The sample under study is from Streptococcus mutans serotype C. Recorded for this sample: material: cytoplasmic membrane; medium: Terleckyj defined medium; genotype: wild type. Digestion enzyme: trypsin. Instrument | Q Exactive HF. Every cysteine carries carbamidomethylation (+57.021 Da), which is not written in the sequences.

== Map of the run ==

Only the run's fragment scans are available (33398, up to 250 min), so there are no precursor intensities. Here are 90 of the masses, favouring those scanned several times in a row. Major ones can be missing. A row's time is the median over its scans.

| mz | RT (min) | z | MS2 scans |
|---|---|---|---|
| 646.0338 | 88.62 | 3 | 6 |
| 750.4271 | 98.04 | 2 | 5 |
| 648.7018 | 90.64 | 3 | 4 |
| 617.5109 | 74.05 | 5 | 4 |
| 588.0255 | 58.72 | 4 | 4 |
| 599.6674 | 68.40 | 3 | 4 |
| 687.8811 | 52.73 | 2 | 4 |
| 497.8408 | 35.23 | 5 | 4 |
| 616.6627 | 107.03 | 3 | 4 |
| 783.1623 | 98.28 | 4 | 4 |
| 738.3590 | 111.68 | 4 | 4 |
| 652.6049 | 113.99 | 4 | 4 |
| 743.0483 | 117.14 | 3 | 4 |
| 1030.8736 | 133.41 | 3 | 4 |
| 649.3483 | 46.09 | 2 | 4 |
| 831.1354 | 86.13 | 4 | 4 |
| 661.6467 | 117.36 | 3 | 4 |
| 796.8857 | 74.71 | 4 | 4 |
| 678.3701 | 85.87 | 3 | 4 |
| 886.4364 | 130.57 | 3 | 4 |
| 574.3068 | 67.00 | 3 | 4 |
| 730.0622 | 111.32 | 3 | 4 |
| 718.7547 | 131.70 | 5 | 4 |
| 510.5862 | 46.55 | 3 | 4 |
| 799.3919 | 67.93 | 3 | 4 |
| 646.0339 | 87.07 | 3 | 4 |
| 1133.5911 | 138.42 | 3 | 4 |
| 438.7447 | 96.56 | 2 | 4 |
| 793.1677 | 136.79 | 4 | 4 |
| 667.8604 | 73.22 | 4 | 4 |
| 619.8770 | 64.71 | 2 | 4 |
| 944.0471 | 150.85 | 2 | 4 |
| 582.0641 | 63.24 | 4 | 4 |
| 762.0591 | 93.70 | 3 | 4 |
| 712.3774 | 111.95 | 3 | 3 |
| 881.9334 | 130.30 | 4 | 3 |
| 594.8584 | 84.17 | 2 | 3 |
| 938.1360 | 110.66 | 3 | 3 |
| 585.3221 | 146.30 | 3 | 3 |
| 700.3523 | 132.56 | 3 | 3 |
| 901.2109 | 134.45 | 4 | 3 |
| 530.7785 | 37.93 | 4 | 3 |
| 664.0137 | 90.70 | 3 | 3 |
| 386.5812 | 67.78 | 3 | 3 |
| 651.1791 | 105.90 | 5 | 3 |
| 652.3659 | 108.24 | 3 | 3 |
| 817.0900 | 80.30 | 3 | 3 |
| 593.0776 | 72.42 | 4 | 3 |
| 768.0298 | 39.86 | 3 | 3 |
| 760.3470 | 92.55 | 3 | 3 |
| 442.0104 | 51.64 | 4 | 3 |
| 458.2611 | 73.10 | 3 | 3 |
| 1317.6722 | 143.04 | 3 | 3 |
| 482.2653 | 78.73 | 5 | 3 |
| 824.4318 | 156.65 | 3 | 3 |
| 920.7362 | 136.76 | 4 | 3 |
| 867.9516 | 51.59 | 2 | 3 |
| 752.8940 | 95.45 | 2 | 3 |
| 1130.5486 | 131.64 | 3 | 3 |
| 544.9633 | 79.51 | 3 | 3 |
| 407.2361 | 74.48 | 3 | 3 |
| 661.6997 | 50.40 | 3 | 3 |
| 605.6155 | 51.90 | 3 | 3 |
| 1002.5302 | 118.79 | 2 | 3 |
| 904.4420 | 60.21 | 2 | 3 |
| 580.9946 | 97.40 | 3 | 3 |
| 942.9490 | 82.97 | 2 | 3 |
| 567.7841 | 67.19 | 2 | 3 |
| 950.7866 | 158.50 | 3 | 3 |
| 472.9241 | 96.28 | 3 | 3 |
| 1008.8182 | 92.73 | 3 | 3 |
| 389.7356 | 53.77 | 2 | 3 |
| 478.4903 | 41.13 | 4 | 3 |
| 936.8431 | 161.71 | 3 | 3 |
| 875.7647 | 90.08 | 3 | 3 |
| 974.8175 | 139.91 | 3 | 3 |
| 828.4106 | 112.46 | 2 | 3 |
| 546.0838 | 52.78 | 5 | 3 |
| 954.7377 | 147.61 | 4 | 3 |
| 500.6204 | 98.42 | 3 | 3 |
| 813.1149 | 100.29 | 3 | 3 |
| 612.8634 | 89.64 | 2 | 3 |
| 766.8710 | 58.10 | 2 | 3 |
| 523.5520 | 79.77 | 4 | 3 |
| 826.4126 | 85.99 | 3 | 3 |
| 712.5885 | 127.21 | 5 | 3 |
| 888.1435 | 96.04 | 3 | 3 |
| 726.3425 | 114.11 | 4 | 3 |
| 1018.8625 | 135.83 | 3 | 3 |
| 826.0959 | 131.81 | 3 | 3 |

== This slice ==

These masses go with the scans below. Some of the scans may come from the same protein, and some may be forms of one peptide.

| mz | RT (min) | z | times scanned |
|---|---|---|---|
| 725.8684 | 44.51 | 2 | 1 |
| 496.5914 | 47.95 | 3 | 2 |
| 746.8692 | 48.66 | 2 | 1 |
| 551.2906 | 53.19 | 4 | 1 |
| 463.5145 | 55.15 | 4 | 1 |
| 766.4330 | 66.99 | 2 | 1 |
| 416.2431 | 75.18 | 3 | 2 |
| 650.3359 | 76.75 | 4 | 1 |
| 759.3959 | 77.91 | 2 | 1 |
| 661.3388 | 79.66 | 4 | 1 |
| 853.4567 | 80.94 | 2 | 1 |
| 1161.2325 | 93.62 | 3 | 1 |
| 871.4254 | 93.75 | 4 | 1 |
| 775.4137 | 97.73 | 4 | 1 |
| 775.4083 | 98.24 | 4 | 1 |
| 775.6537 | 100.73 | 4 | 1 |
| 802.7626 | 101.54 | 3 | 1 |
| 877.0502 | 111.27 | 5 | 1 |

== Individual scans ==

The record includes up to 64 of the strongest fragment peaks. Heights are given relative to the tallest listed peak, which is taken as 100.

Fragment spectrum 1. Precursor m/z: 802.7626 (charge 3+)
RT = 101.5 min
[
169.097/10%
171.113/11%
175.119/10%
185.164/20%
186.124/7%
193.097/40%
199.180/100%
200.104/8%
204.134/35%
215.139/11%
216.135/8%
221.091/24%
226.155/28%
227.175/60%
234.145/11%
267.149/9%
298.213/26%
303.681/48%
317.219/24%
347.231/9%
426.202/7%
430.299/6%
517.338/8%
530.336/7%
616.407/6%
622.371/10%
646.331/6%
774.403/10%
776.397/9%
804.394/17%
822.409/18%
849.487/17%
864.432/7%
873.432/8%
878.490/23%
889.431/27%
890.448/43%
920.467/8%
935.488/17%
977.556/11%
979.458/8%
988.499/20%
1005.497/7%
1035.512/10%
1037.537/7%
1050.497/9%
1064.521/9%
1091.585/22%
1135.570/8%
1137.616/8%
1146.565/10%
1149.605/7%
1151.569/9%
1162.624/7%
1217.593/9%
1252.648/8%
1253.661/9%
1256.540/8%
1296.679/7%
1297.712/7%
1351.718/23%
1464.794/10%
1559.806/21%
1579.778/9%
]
Peptide candidates:
* LIAVDENGEIVDGDKIMYIIGK as its M+1 isotope	more likely than not, 70%
* LIAVDEN[Deamidated]GEIVDGDKIMYIIGK	less likely, 20%
The 1 Da shift has two readings: isotope or deamidation.
From: Phosphoglucosamine mutase (glmM, Q8DTC6)
Assigned peaks (best match): 199.180 [a2], 227.175 [b2], 204.134 [y2], 298.213 [b3], 317.219 [y3], 1351.718 [y12], 988.499 [b18^2], 1464.794 [y13], 1253.661 [y11+i], 1137.616 [y10], 1252.648 [y11], 186.124 [y2-H2O], 430.299 [y4]

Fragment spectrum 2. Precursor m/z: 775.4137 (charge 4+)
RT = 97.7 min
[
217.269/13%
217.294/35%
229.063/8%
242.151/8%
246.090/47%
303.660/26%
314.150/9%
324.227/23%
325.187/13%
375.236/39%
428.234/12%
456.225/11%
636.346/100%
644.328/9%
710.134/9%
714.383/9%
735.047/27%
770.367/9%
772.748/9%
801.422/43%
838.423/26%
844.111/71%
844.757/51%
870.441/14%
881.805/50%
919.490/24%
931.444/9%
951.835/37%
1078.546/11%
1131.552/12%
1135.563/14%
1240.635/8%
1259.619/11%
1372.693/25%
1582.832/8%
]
Peptide candidates:
* MNPLIQSLTESQLRTDIPNFRPGDTVR	highly likely, 90%
From: Large ribosomal subunit protein bL19 (rplS, Q8DTP5)
Assigned peaks: 636.346 [y11^2], 844.111 [y22^3], 881.805 [y23^3], 246.090 [b2], 801.422 [y21^3], 375.236 [y3], 951.835 [y25^3], 919.490 [y24^3], 324.227 [PLI internal], 870.441 [b23^3], 325.187 [NPL internal], 428.234 [a4], 456.225 [b4], 644.328 [y6], 229.063 [b2-NH3], 242.151 [IQ internal]

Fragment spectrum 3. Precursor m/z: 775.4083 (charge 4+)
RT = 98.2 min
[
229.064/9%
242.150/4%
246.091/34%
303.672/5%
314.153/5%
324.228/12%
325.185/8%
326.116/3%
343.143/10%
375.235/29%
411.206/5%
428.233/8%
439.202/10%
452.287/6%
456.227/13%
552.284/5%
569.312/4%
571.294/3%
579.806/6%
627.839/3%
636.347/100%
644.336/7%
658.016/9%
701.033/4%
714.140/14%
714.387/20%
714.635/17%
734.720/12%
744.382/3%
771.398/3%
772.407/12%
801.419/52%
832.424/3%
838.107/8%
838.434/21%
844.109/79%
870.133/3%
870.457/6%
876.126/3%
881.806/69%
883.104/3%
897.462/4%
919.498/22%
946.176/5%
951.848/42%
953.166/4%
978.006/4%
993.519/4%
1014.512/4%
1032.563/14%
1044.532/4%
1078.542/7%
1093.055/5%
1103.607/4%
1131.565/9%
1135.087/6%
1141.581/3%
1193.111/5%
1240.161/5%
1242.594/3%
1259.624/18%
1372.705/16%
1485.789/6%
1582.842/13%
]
The same precursor as scan 2. Shared peaks include scan 2's y3, y6, y11^2, y21^3, y22^3, y23^3, y24^3 and y25^3.
Peptide candidates:
* MNPLIQSLTESQLRTDIPNFRPGDTVR	almost certain, 99%
From: Large ribosomal subunit protein bL19 (rplS, Q8DTP5)
Assigned peaks: 636.347 [y11^2], 844.109 [y22^3], 881.806 [y23^3], 801.419 [y21^3], 951.848 [y25^3], 246.091 [b2], 375.235 [y3], 919.498 [y24^3], 714.387 [y25^4+i], 714.635 [y25^4+2i], 714.140 [y25^4], 456.227 [b4], 772.407 [y20^3], 734.720 [y19^3], 324.228 [PLI internal], 343.143 [b3], 439.202 [b4-NH3], 229.064 [b2-NH3], 658.016 [y17^3], 428.233 [a4], 325.185 [NPL internal], 644.336 [y6], 452.287 [PLIQ internal], 870.457 [b23^3], 579.806 [y10^2], 1193.111 [y21-NH3^2], 1093.055 [y19-NH3^2], 552.284 [b5-NH3], 1044.532 [y9-NH3], 569.312 [b5], 701.033 [y18^3], 242.150 [IQ internal], 978.006 [y17-NH3^2], 326.116 [b3-NH3], 627.839 [y11-NH3^2], 744.382 [y13^2], 1141.581 [y10-NH3], 571.294 [y10-NH3^2]

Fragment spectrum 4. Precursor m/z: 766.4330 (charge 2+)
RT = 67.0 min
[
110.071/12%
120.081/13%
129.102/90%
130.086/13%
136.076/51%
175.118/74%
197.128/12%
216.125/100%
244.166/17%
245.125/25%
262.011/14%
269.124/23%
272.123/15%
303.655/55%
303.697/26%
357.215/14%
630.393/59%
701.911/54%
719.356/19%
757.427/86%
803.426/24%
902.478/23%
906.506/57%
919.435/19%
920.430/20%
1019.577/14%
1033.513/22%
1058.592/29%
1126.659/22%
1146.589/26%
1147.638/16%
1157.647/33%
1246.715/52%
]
Peptide candidates:
* ERVQIFEGVVISR	almost certain, 99%
From: Large ribosomal subunit protein bL19 (rplS, Q8DTP5)
Assigned peaks: 757.427 [p-H2O^2], 175.118 [y1], 630.393 [y6], 906.506 [y8], 701.911 [y12^2], 1246.715 [y11], 1157.647 [b10], 245.125 [y2-NH3], 269.124 [b2-NH3], 902.478 [b7], 1147.638 [y10], 1019.577 [y9], 120.081 [Imm-F]

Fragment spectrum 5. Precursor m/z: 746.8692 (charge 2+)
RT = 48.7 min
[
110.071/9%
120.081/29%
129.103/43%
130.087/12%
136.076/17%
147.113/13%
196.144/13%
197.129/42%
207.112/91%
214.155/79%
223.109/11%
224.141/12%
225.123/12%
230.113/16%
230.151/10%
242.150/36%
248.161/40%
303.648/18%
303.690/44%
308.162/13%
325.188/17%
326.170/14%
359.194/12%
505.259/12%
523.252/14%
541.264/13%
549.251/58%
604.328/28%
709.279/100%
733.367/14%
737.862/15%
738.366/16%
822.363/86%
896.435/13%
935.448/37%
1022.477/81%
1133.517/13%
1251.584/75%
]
Peptide candidates:
* QLTQSLLCGDETK	almost certain, 99%
From: XRE family transcriptional regulator (IGS65_005960, A0AAX1K0T2)
Assigned peaks: 709.279 [y6], 822.363 [y7], 1022.477 [y9], 214.155 [a2], 1251.584 [y11], 549.251 [y5], 129.103 [y1-H2O], 248.161 [y2], 935.448 [y8], 242.150 [b2], 325.188 [b3-H2O], 230.113 [TQ internal], 738.366 [p-NH3^2], 737.862 [p-H2O^2], 326.170 [b3-NH3], 147.113 [y1], 1133.517 [y10-NH3], 541.264 [b5-NH3], 225.123 [b2-NH3], 359.194 [y3-H2O], 224.141 [b2-H2O], 130.087 [y1-NH3], 230.151 [y2-H2O]

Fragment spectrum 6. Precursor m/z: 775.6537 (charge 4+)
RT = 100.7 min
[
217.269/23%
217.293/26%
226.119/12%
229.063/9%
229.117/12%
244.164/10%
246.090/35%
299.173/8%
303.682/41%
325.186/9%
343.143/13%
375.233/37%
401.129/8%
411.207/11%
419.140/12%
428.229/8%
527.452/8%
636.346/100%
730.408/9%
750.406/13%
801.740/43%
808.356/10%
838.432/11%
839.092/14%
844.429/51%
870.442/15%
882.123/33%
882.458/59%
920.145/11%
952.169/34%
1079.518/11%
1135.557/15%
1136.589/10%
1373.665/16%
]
Peptide candidates:
* MNPLIQSLTESQLRTDIPNFRPGDTVR as its M+1 isotope	less likely, 35%
* MNPLIQ[Deamidated]SLTESQLRTDIPNFRPGDTVR	less likely, 10%
* MNPLIQSLTESQ[Deamidated]LRTDIPNFRPGDTVR	less likely, 10%
* anything else	about even, 45%
From: Large ribosomal subunit protein bL19 (rplS, Q8DTP5), if the peptide is right
Assigned peaks (best match): 636.346 [y11^2], 375.233 [y3], 246.090 [b2], 870.442 [b23^3], 343.143 [b3], 229.063 [b2-NH3], 325.186 [NPL internal]

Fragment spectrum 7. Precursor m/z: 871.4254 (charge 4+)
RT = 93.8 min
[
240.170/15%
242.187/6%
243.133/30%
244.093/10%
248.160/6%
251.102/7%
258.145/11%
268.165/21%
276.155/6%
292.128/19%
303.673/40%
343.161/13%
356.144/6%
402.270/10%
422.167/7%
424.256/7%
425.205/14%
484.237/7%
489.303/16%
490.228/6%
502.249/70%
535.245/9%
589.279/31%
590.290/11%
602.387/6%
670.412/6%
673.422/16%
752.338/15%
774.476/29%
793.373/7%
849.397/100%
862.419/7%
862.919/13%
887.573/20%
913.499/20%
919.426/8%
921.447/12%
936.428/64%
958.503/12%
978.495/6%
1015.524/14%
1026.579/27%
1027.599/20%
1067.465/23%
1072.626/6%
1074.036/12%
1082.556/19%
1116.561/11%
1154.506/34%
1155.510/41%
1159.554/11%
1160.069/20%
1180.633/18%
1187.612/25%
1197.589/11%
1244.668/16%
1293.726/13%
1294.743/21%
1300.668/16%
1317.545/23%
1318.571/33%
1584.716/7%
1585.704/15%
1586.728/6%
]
Peptide candidates:
* SGYNLGGEQSGHVIIMDYNTTGDGQLTAIQLTK as its M+1 isotope	about even, 45%
* SGYNLGGEQSGHVIIMDYN[Deamidated]TTGDGQLTAIQLTK	less likely, 35%
* SGYNLGGEQ[Deamidated]SGHVIIMDYNTTGDGQLTAIQLTK	less likely, 10%
The 1 Da shift has two readings: isotope or deamidation.
From: Phosphoglucosamine mutase (glmM, Q8DTC6)
Assigned peaks (best match): 774.476 [y7], 887.573 [y8], 673.422 [y6], 1244.668 [y12], 489.303 [y4], 535.245 [b5], 422.167 [b4], 248.160 [y2], 1072.626 [y10], 602.387 [y5]

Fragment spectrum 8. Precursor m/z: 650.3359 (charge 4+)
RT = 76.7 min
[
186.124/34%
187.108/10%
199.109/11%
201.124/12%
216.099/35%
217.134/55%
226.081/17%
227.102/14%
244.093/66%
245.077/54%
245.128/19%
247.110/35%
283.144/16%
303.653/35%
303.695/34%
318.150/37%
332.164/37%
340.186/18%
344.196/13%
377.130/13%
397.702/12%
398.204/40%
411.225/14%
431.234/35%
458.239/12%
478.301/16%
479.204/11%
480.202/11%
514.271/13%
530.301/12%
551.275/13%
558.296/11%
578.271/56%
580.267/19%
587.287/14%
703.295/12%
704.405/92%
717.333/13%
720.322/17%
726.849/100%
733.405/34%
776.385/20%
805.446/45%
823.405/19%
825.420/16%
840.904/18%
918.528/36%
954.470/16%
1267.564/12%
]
Peptide candidates:
* GKYFGTDGVRGEANVELTPELAFK	highly likely, 90%
From: Phosphoglucosamine mutase (glmM, Q8DTC6)
Assigned peaks: 726.849 [b14^2], 704.405 [y6], 805.446 [y7], 332.164 [b3-NH3], 918.528 [y8], 186.124 [b2], 776.385 [b15^2], 340.186 [PEL internal], 840.904 [b16^2], 478.301 [y4], 411.225 [PELA internal], 558.296 [PELAF internal]

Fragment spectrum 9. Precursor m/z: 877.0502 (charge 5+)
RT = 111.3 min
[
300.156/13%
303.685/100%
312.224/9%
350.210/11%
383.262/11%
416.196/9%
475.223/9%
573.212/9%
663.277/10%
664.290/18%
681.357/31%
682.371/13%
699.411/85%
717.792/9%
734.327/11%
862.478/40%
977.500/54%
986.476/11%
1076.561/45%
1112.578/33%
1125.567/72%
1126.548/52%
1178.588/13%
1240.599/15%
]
Peptide candidates:
* LADEQEAEIEALLDAKEDDLPRPSAQGLGMVVDYPEGLRK	about even, 60%
* anything else	about even, 40%
From: Phosphoglucosamine mutase (glmM, Q8DTC6), if the peptide is right
Assigned peaks: 699.411 [y6], 977.500 [y8], 1076.561 [y9], 862.478 [y7], 300.156 [b3], 350.210 [y6^2]

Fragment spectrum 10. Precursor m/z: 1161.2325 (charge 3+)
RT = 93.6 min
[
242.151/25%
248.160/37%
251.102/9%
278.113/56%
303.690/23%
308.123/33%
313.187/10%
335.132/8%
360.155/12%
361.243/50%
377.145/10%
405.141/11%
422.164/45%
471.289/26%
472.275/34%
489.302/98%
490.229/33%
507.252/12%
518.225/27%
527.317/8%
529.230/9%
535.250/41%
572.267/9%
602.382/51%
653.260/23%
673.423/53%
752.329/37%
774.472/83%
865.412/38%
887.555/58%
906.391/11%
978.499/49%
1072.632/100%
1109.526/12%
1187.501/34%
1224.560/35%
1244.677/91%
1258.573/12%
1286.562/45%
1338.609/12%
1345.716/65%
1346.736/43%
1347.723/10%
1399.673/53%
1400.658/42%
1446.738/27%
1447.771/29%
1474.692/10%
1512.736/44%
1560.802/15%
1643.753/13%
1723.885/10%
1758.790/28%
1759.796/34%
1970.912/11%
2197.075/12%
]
Peptide candidates:
* SGYNLGGEQSGHVIIMDYNTTGDGQLTAIQLTK	almost certain, 99%
From: Phosphoglucosamine mutase (glmM, Q8DTC6)
Assigned peaks: 1072.632 [y10], 489.302 [y4], 1244.677 [y12], 774.472 [y7], 1345.716 [y13], 887.555 [y8], 278.113 [YN internal], 1399.673 [b14], 673.423 [y6], 602.382 [y5], 361.243 [y3], 422.164 [b4], 1286.562 [b13], 1512.736 [b15], 535.250 [b5], 248.160 [y2], 1187.501 [b12], 472.275 [y4-NH3], 1759.796 [b17+i], 308.123 [b3], 1758.790 [b17], 518.225 [b5-NH3], 471.289 [y4-H2O], 242.151 [QL internal], 1560.802 [y15], 1643.753 [b16], 360.155 [IMD internal], 507.252 [a5], 1258.573 [a13], 906.391 [b9], 405.141 [b4-NH3], 313.187 [AIQ internal], 1723.885 [y16], 335.132 [GYN internal]

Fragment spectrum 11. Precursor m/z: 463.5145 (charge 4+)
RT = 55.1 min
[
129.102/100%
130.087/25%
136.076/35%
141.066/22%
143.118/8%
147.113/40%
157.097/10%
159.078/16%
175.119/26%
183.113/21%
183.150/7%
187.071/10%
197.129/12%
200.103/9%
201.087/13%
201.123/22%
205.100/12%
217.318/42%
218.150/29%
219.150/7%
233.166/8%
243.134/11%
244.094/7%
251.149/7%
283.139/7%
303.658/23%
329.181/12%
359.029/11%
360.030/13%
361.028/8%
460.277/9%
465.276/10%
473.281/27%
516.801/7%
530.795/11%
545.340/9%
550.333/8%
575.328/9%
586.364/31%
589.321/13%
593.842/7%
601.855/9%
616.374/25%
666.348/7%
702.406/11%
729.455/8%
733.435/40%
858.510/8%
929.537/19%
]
Peptide candidates:
* AQLHTYKPPLLELEAK	highly likely, 90%
From: XRE family transcriptional regulator (IGS65_005960, A0AAX1K0T2)
Assigned peaks: 129.102 [y1-H2O], 147.113 [y1], 136.076 [Imm-Y], 218.150 [y2], 130.087 [y1-NH3], 201.123 [y2-NH3], 589.321 [y5], 329.181 [y3-H2O], 702.406 [y6], 575.328 [b10^2], 200.103 [b2], 460.277 [y4]
Likely co-fragmented peptide: GEGLGNKFLANIR (3+, m/z 463.59): 175.119 [y1], 187.071 [b2], 244.094 [b3], 473.281 [y4], 586.364 [y5], 733.435 [y6]

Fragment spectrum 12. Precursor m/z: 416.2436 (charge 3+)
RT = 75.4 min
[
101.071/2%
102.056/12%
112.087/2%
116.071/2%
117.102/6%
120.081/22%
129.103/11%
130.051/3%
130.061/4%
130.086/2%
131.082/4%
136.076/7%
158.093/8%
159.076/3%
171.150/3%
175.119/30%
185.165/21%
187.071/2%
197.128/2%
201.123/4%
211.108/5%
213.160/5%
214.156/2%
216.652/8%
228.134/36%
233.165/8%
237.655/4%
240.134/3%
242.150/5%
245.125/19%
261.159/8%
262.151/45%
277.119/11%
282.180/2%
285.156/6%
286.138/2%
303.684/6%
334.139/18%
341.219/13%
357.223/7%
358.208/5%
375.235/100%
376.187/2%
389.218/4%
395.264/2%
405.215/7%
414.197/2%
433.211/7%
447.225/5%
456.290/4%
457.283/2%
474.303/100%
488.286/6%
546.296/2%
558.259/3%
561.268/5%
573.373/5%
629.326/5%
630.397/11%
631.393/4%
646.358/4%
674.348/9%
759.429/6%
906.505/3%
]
Compared with scan 4, the neutral mass is about 285.14 Da lighter. Shared peaks include scan 4's y1, y6 and y8.
Peptide candidates:
* VQIFEGVVISR	almost certain, 99%
From: Large ribosomal subunit protein bL19 (rplS, Q8DTP5)
Assigned peaks: 474.303 [y4], 375.235 [y3], 262.151 [y2], 228.134 [b2], 175.119 [y1], 120.081 [Imm-F], 185.165 [VI-CO internal], 245.125 [y2-NH3], 334.139 [FEG internal], 341.219 [b3], 102.056 [Imm-E], 277.119 [FE internal], 630.397 [y6], 674.348 [b6], 233.165 [IF-CO internal], 158.093 [y1-NH3], 261.159 [IF internal], 357.223 [y3-H2O], 433.211 [FEGV internal], 759.429 [y7], 488.286 [b4], 242.150 [QI internal], 358.208 [y3-NH3], 211.108 [b2-NH3], 213.160 [VI internal], 573.373 [y5], 447.225 [IFEG internal], 237.655 [y4^2], 646.358 [a6], 389.218 [QIF internal], 201.123 [IS internal], 456.290 [y4-H2O], 159.076 [EG-CO internal], 906.505 [y8], 187.071 [EG internal], 112.087 [Imm-R-NH3], 101.071 [Imm-Q], 214.156 [QI-CO internal], 286.138 [EGV internal]

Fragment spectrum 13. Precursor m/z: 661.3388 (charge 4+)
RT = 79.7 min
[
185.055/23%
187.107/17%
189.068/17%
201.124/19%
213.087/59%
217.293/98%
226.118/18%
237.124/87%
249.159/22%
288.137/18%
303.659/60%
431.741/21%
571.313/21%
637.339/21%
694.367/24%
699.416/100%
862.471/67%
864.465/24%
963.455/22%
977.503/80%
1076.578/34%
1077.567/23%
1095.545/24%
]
Peptide candidates:
* EDDLPRPSAQGLGMVVDYPEGLRK	about even, 60%
* anything else	about even, 40%
From: Phosphoglucosamine mutase (glmM, Q8DTC6), if the peptide is right
Assigned peaks: 699.416 [y6], 977.503 [y8], 862.471 [y7], 1076.578 [y9], 963.455 [b9-H2O], 431.741 [y7^2], 637.339 [PRPSAQ internal], 288.137 [GMV internal]

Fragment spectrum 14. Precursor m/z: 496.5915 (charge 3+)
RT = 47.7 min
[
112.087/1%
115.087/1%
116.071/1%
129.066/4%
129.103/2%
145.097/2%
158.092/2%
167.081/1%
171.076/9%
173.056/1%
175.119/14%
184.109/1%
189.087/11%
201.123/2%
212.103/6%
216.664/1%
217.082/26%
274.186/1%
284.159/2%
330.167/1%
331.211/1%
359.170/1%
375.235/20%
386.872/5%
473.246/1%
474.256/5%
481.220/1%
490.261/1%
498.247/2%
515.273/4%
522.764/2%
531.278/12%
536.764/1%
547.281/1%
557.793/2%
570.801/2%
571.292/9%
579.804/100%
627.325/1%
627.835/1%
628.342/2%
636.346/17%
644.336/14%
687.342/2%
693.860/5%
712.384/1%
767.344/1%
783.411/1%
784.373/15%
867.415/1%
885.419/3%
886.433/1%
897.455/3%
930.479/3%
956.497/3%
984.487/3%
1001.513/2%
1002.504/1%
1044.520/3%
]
Against scan 3, this peptide measures about 1610.85 Da lighter. Recurring here: that scan's y3, y6, y10^2 and y11^2.
Peptide candidates:
* TDIPNFRPGDTVR	almost certain, 99%
From: Large ribosomal subunit protein bL19 (rplS, Q8DTP5)
Assigned peaks: 579.804 [y10^2], 217.082 [b2], 375.235 [y3], 636.346 [y11^2], 644.336 [y6], 175.119 [y1], 531.278 [y9^2], 189.087 [a2], 571.292 [y10-NH3^2], 212.103 [PN internal], 693.860 [y12^2], 386.872 [y10^3], 474.256 [y8^2], 515.273 [PNFR internal], 1044.520 [y9-NH3], 930.479 [y8-NH3], 522.764 [y9-NH3^2], 201.123 [TV internal], 570.801 [y10-H2O^2], 158.092 [y1-NH3], 628.342 [y11-NH3^2+i], 173.056 [GD internal], 783.411 [y7-NH3], 274.186 [y2], 627.835 [y11-NH3^2], 359.170 [PNF internal], 112.087 [Imm-R-NH3], 184.109 [PN-CO internal], 490.261 [y4], 547.281 [y5], 330.167 [b3]

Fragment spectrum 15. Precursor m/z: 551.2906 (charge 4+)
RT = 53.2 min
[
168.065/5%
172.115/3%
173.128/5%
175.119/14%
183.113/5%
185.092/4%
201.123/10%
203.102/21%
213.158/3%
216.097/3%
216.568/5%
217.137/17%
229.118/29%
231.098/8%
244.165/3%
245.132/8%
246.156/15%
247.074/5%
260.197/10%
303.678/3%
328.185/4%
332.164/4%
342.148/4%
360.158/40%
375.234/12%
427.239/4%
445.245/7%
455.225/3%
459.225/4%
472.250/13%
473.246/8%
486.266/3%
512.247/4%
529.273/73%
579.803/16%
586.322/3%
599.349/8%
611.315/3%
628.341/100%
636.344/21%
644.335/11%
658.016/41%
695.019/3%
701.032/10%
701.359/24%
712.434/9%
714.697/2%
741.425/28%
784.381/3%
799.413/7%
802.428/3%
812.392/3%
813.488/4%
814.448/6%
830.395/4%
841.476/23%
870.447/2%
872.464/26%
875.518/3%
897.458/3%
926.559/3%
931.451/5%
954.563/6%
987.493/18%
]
Compared with scan 14, the neutral mass is about 714.38 Da heavier. Recurring here: scan 14's y1, y3, y6, y10^2 and y11^2. Shifted by that mass: scan 14's b2 to 931.451 (b8 here).
Peptide candidates:
* TESQLRTDIPNFRPGDTVR	highly likely, 85%
* anything else	less likely, 15%
From: Large ribosomal subunit protein bL19 (rplS, Q8DTP5)
Assigned peaks: 529.273 [y5-H2O], 658.016 [y17^3], 203.102 [a2], 636.344 [y11^2], 579.803 [y10^2], 175.119 [y1], 472.250 [y4-H2O], 375.234 [y3], 644.335 [y6], 701.032 [y18^3], 231.098 [b2], 931.451 [b8], 586.322 [y15^3], 486.266 [LRTD internal]

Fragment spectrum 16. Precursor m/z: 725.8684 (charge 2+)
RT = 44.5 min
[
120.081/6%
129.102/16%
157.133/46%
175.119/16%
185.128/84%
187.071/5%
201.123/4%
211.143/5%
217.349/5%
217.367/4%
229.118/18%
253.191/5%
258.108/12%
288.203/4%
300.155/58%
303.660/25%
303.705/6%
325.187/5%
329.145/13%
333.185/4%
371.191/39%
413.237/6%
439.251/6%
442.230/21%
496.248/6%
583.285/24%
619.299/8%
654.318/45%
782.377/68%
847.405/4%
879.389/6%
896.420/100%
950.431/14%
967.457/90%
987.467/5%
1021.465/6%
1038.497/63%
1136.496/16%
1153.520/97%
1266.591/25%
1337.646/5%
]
Peptide candidates:
* IAIDAANGAASYSAR	almost certain, 99%
From: Phosphoglucosamine mutase (glmM, Q8DTC6)
Assigned peaks: 896.420 [y9], 1153.520 [y12], 967.457 [y10], 185.128 [b2], 782.377 [y8], 1038.497 [y11], 300.155 [AID internal], 157.133 [a2], 654.318 [y6], 371.191 [AIDA internal], 1266.591 [y13], 583.285 [y5], 229.118 [ID internal], 175.119 [y1], 1136.496 [y12-NH3], 950.431 [y10-NH3], 258.108 [DAA internal], 1021.465 [y11-NH3], 496.248 [y4], 413.237 [b4], 879.389 [y9-NH3], 1337.646 [y14], 187.071 [DA internal], 333.185 [y3], 201.123 [ID-CO internal]

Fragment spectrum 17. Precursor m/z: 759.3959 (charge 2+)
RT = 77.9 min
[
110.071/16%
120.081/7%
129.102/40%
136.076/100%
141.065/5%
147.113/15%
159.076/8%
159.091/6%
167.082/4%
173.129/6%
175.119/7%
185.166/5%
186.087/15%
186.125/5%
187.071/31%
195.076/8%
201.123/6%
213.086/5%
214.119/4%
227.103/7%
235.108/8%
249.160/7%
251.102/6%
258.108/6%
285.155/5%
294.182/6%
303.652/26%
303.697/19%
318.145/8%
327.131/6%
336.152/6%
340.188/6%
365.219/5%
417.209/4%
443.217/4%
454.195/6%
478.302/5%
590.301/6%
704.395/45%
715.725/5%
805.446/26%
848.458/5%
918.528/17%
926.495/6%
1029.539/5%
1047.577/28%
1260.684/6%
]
Compared with scan 8, this peptide measures about 1080.54 Da lighter. Shared peaks include that scan's y4, y6, y7 and y8.
Peptide candidates:
* GEANVELTPELAFK	almost certain, 99%
From: Phosphoglucosamine mutase (glmM, Q8DTC6)
Assigned peaks: 704.395 [y6], 129.102 [y1-H2O], 187.071 [b2], 1047.577 [y9], 805.446 [y7], 918.528 [y8], 147.113 [y1], 159.076 [a2], 120.081 [Imm-F], 454.195 [b5-NH3], 294.182 [y2], 258.108 [b3], 340.188 [PEL internal], 1260.684 [y11], 478.302 [y4], 365.219 [y3], 285.155 [ANV internal]

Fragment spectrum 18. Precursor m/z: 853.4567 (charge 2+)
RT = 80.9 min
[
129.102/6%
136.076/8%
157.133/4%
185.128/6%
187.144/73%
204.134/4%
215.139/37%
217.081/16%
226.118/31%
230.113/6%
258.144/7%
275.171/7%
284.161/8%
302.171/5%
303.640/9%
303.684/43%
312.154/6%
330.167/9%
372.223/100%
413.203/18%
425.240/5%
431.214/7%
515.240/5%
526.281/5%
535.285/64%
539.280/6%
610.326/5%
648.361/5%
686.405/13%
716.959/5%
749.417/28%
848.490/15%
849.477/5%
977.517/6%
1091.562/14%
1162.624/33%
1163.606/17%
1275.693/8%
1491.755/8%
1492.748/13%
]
Peptide candidates:
* TLSELANEVTIYPQK	almost certain, 99%
From: Phosphoglucosamine mutase (glmM, Q8DTC6)
Assigned peaks: 372.223 [y3], 187.144 [a2], 535.285 [y4], 215.139 [b2], 1162.624 [y10], 226.118 [PQ internal], 749.417 [y6], 413.203 [b4-H2O], 217.081 [SE internal], 848.490 [y7], 1091.562 [y9], 1492.748 [y13+i], 330.167 [LSE internal], 1491.755 [y13], 284.161 [b3-H2O], 136.076 [Imm-Y], 1275.693 [y11], 258.144 [y2-NH3], 431.214 [b4], 275.171 [y2], 129.102 [y1-H2O], 185.128 [LA internal], 977.517 [y8], 312.154 [LSE-H2O internal], 526.281 [b5-H2O], 302.171 [b3], 648.361 [y5], 157.133 [LA-CO internal]

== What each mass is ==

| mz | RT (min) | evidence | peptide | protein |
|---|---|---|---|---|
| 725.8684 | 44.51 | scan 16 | IAIDAANGAASYSAR | glmM |
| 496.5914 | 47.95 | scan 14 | TDIPNFRPGDTVR | rplS |
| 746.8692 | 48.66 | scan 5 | QLTQSLLCGDETK | XRE family transcriptional regulator (A0AAX1K0T2) |
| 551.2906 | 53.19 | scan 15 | TESQLRTDIPNFRPGDTVR | rplS |
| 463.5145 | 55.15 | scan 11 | AQLHTYKPPLLELEAK | XRE family transcriptional regulator (A0AAX1K0T2) |
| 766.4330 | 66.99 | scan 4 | ERVQIFEGVVISR | rplS |
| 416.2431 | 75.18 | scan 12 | VQIFEGVVISR | rplS |
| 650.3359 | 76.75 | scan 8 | GKYFGTDGVRGEANVELTPELAFK | glmM |
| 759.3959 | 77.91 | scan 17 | GEANVELTPELAFK | glmM |
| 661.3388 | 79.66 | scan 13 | EDDLPRPSAQGLGMVVDYPEGLRK (uncertain) | glmM, if the peptide is right |
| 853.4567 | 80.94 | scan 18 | TLSELANEVTIYPQK | glmM |
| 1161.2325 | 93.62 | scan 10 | SGYNLGGEQSGHVIIMDYNTTGDGQLTAIQLTK | glmM |
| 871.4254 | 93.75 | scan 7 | SGYNLGGEQSGHVIIMDYNTTGDGQLTAIQLTK as its M+1 isotope (uncertain) | glmM |
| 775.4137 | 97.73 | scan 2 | MNPLIQSLTESQLRTDIPNFRPGDTVR | rplS |
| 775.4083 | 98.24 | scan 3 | MNPLIQSLTESQLRTDIPNFRPGDTVR | rplS |
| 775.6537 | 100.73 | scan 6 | MNPLIQSLTESQLRTDIPNFRPGDTVR as its M+1 isotope (only a guess) | rplS, if the peptide is right |
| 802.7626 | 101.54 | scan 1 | LIAVDENGEIVDGDKIMYIIGK as its M+1 isotope (uncertain) | glmM |
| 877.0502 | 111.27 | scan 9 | LADEQEAEIEALLDAKEDDLPRPSAQGLGMVVDYPEGLRK (uncertain) | glmM, if the peptide is right |

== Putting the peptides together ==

- Scans 1, 7, 8, 10, 16, 17 and 18: 6 peptides of Phosphoglucosamine mutase (glmM, Q8DTC6). These scans cover residues 2-25, 176-190, 246-267, 318-350 and 358-372 of its 449 residues. Scans 9 and 13 may belong here too.
- Scans 2, 3, 4, 12, 14 and 15: 5 peptides of Large ribosomal subunit protein bL19 (rplS, Q8DTP5). These scans cover residues 1-27 and 38-50 of its 115 residues. Scan 6 may belong here too.
- Scans 5 and 11: 2 peptides of XRE family transcriptional regulator (IGS65_005960, A0AAX1K0T2). These scans cover residues 19-31 and 240-255 of its 300 residues.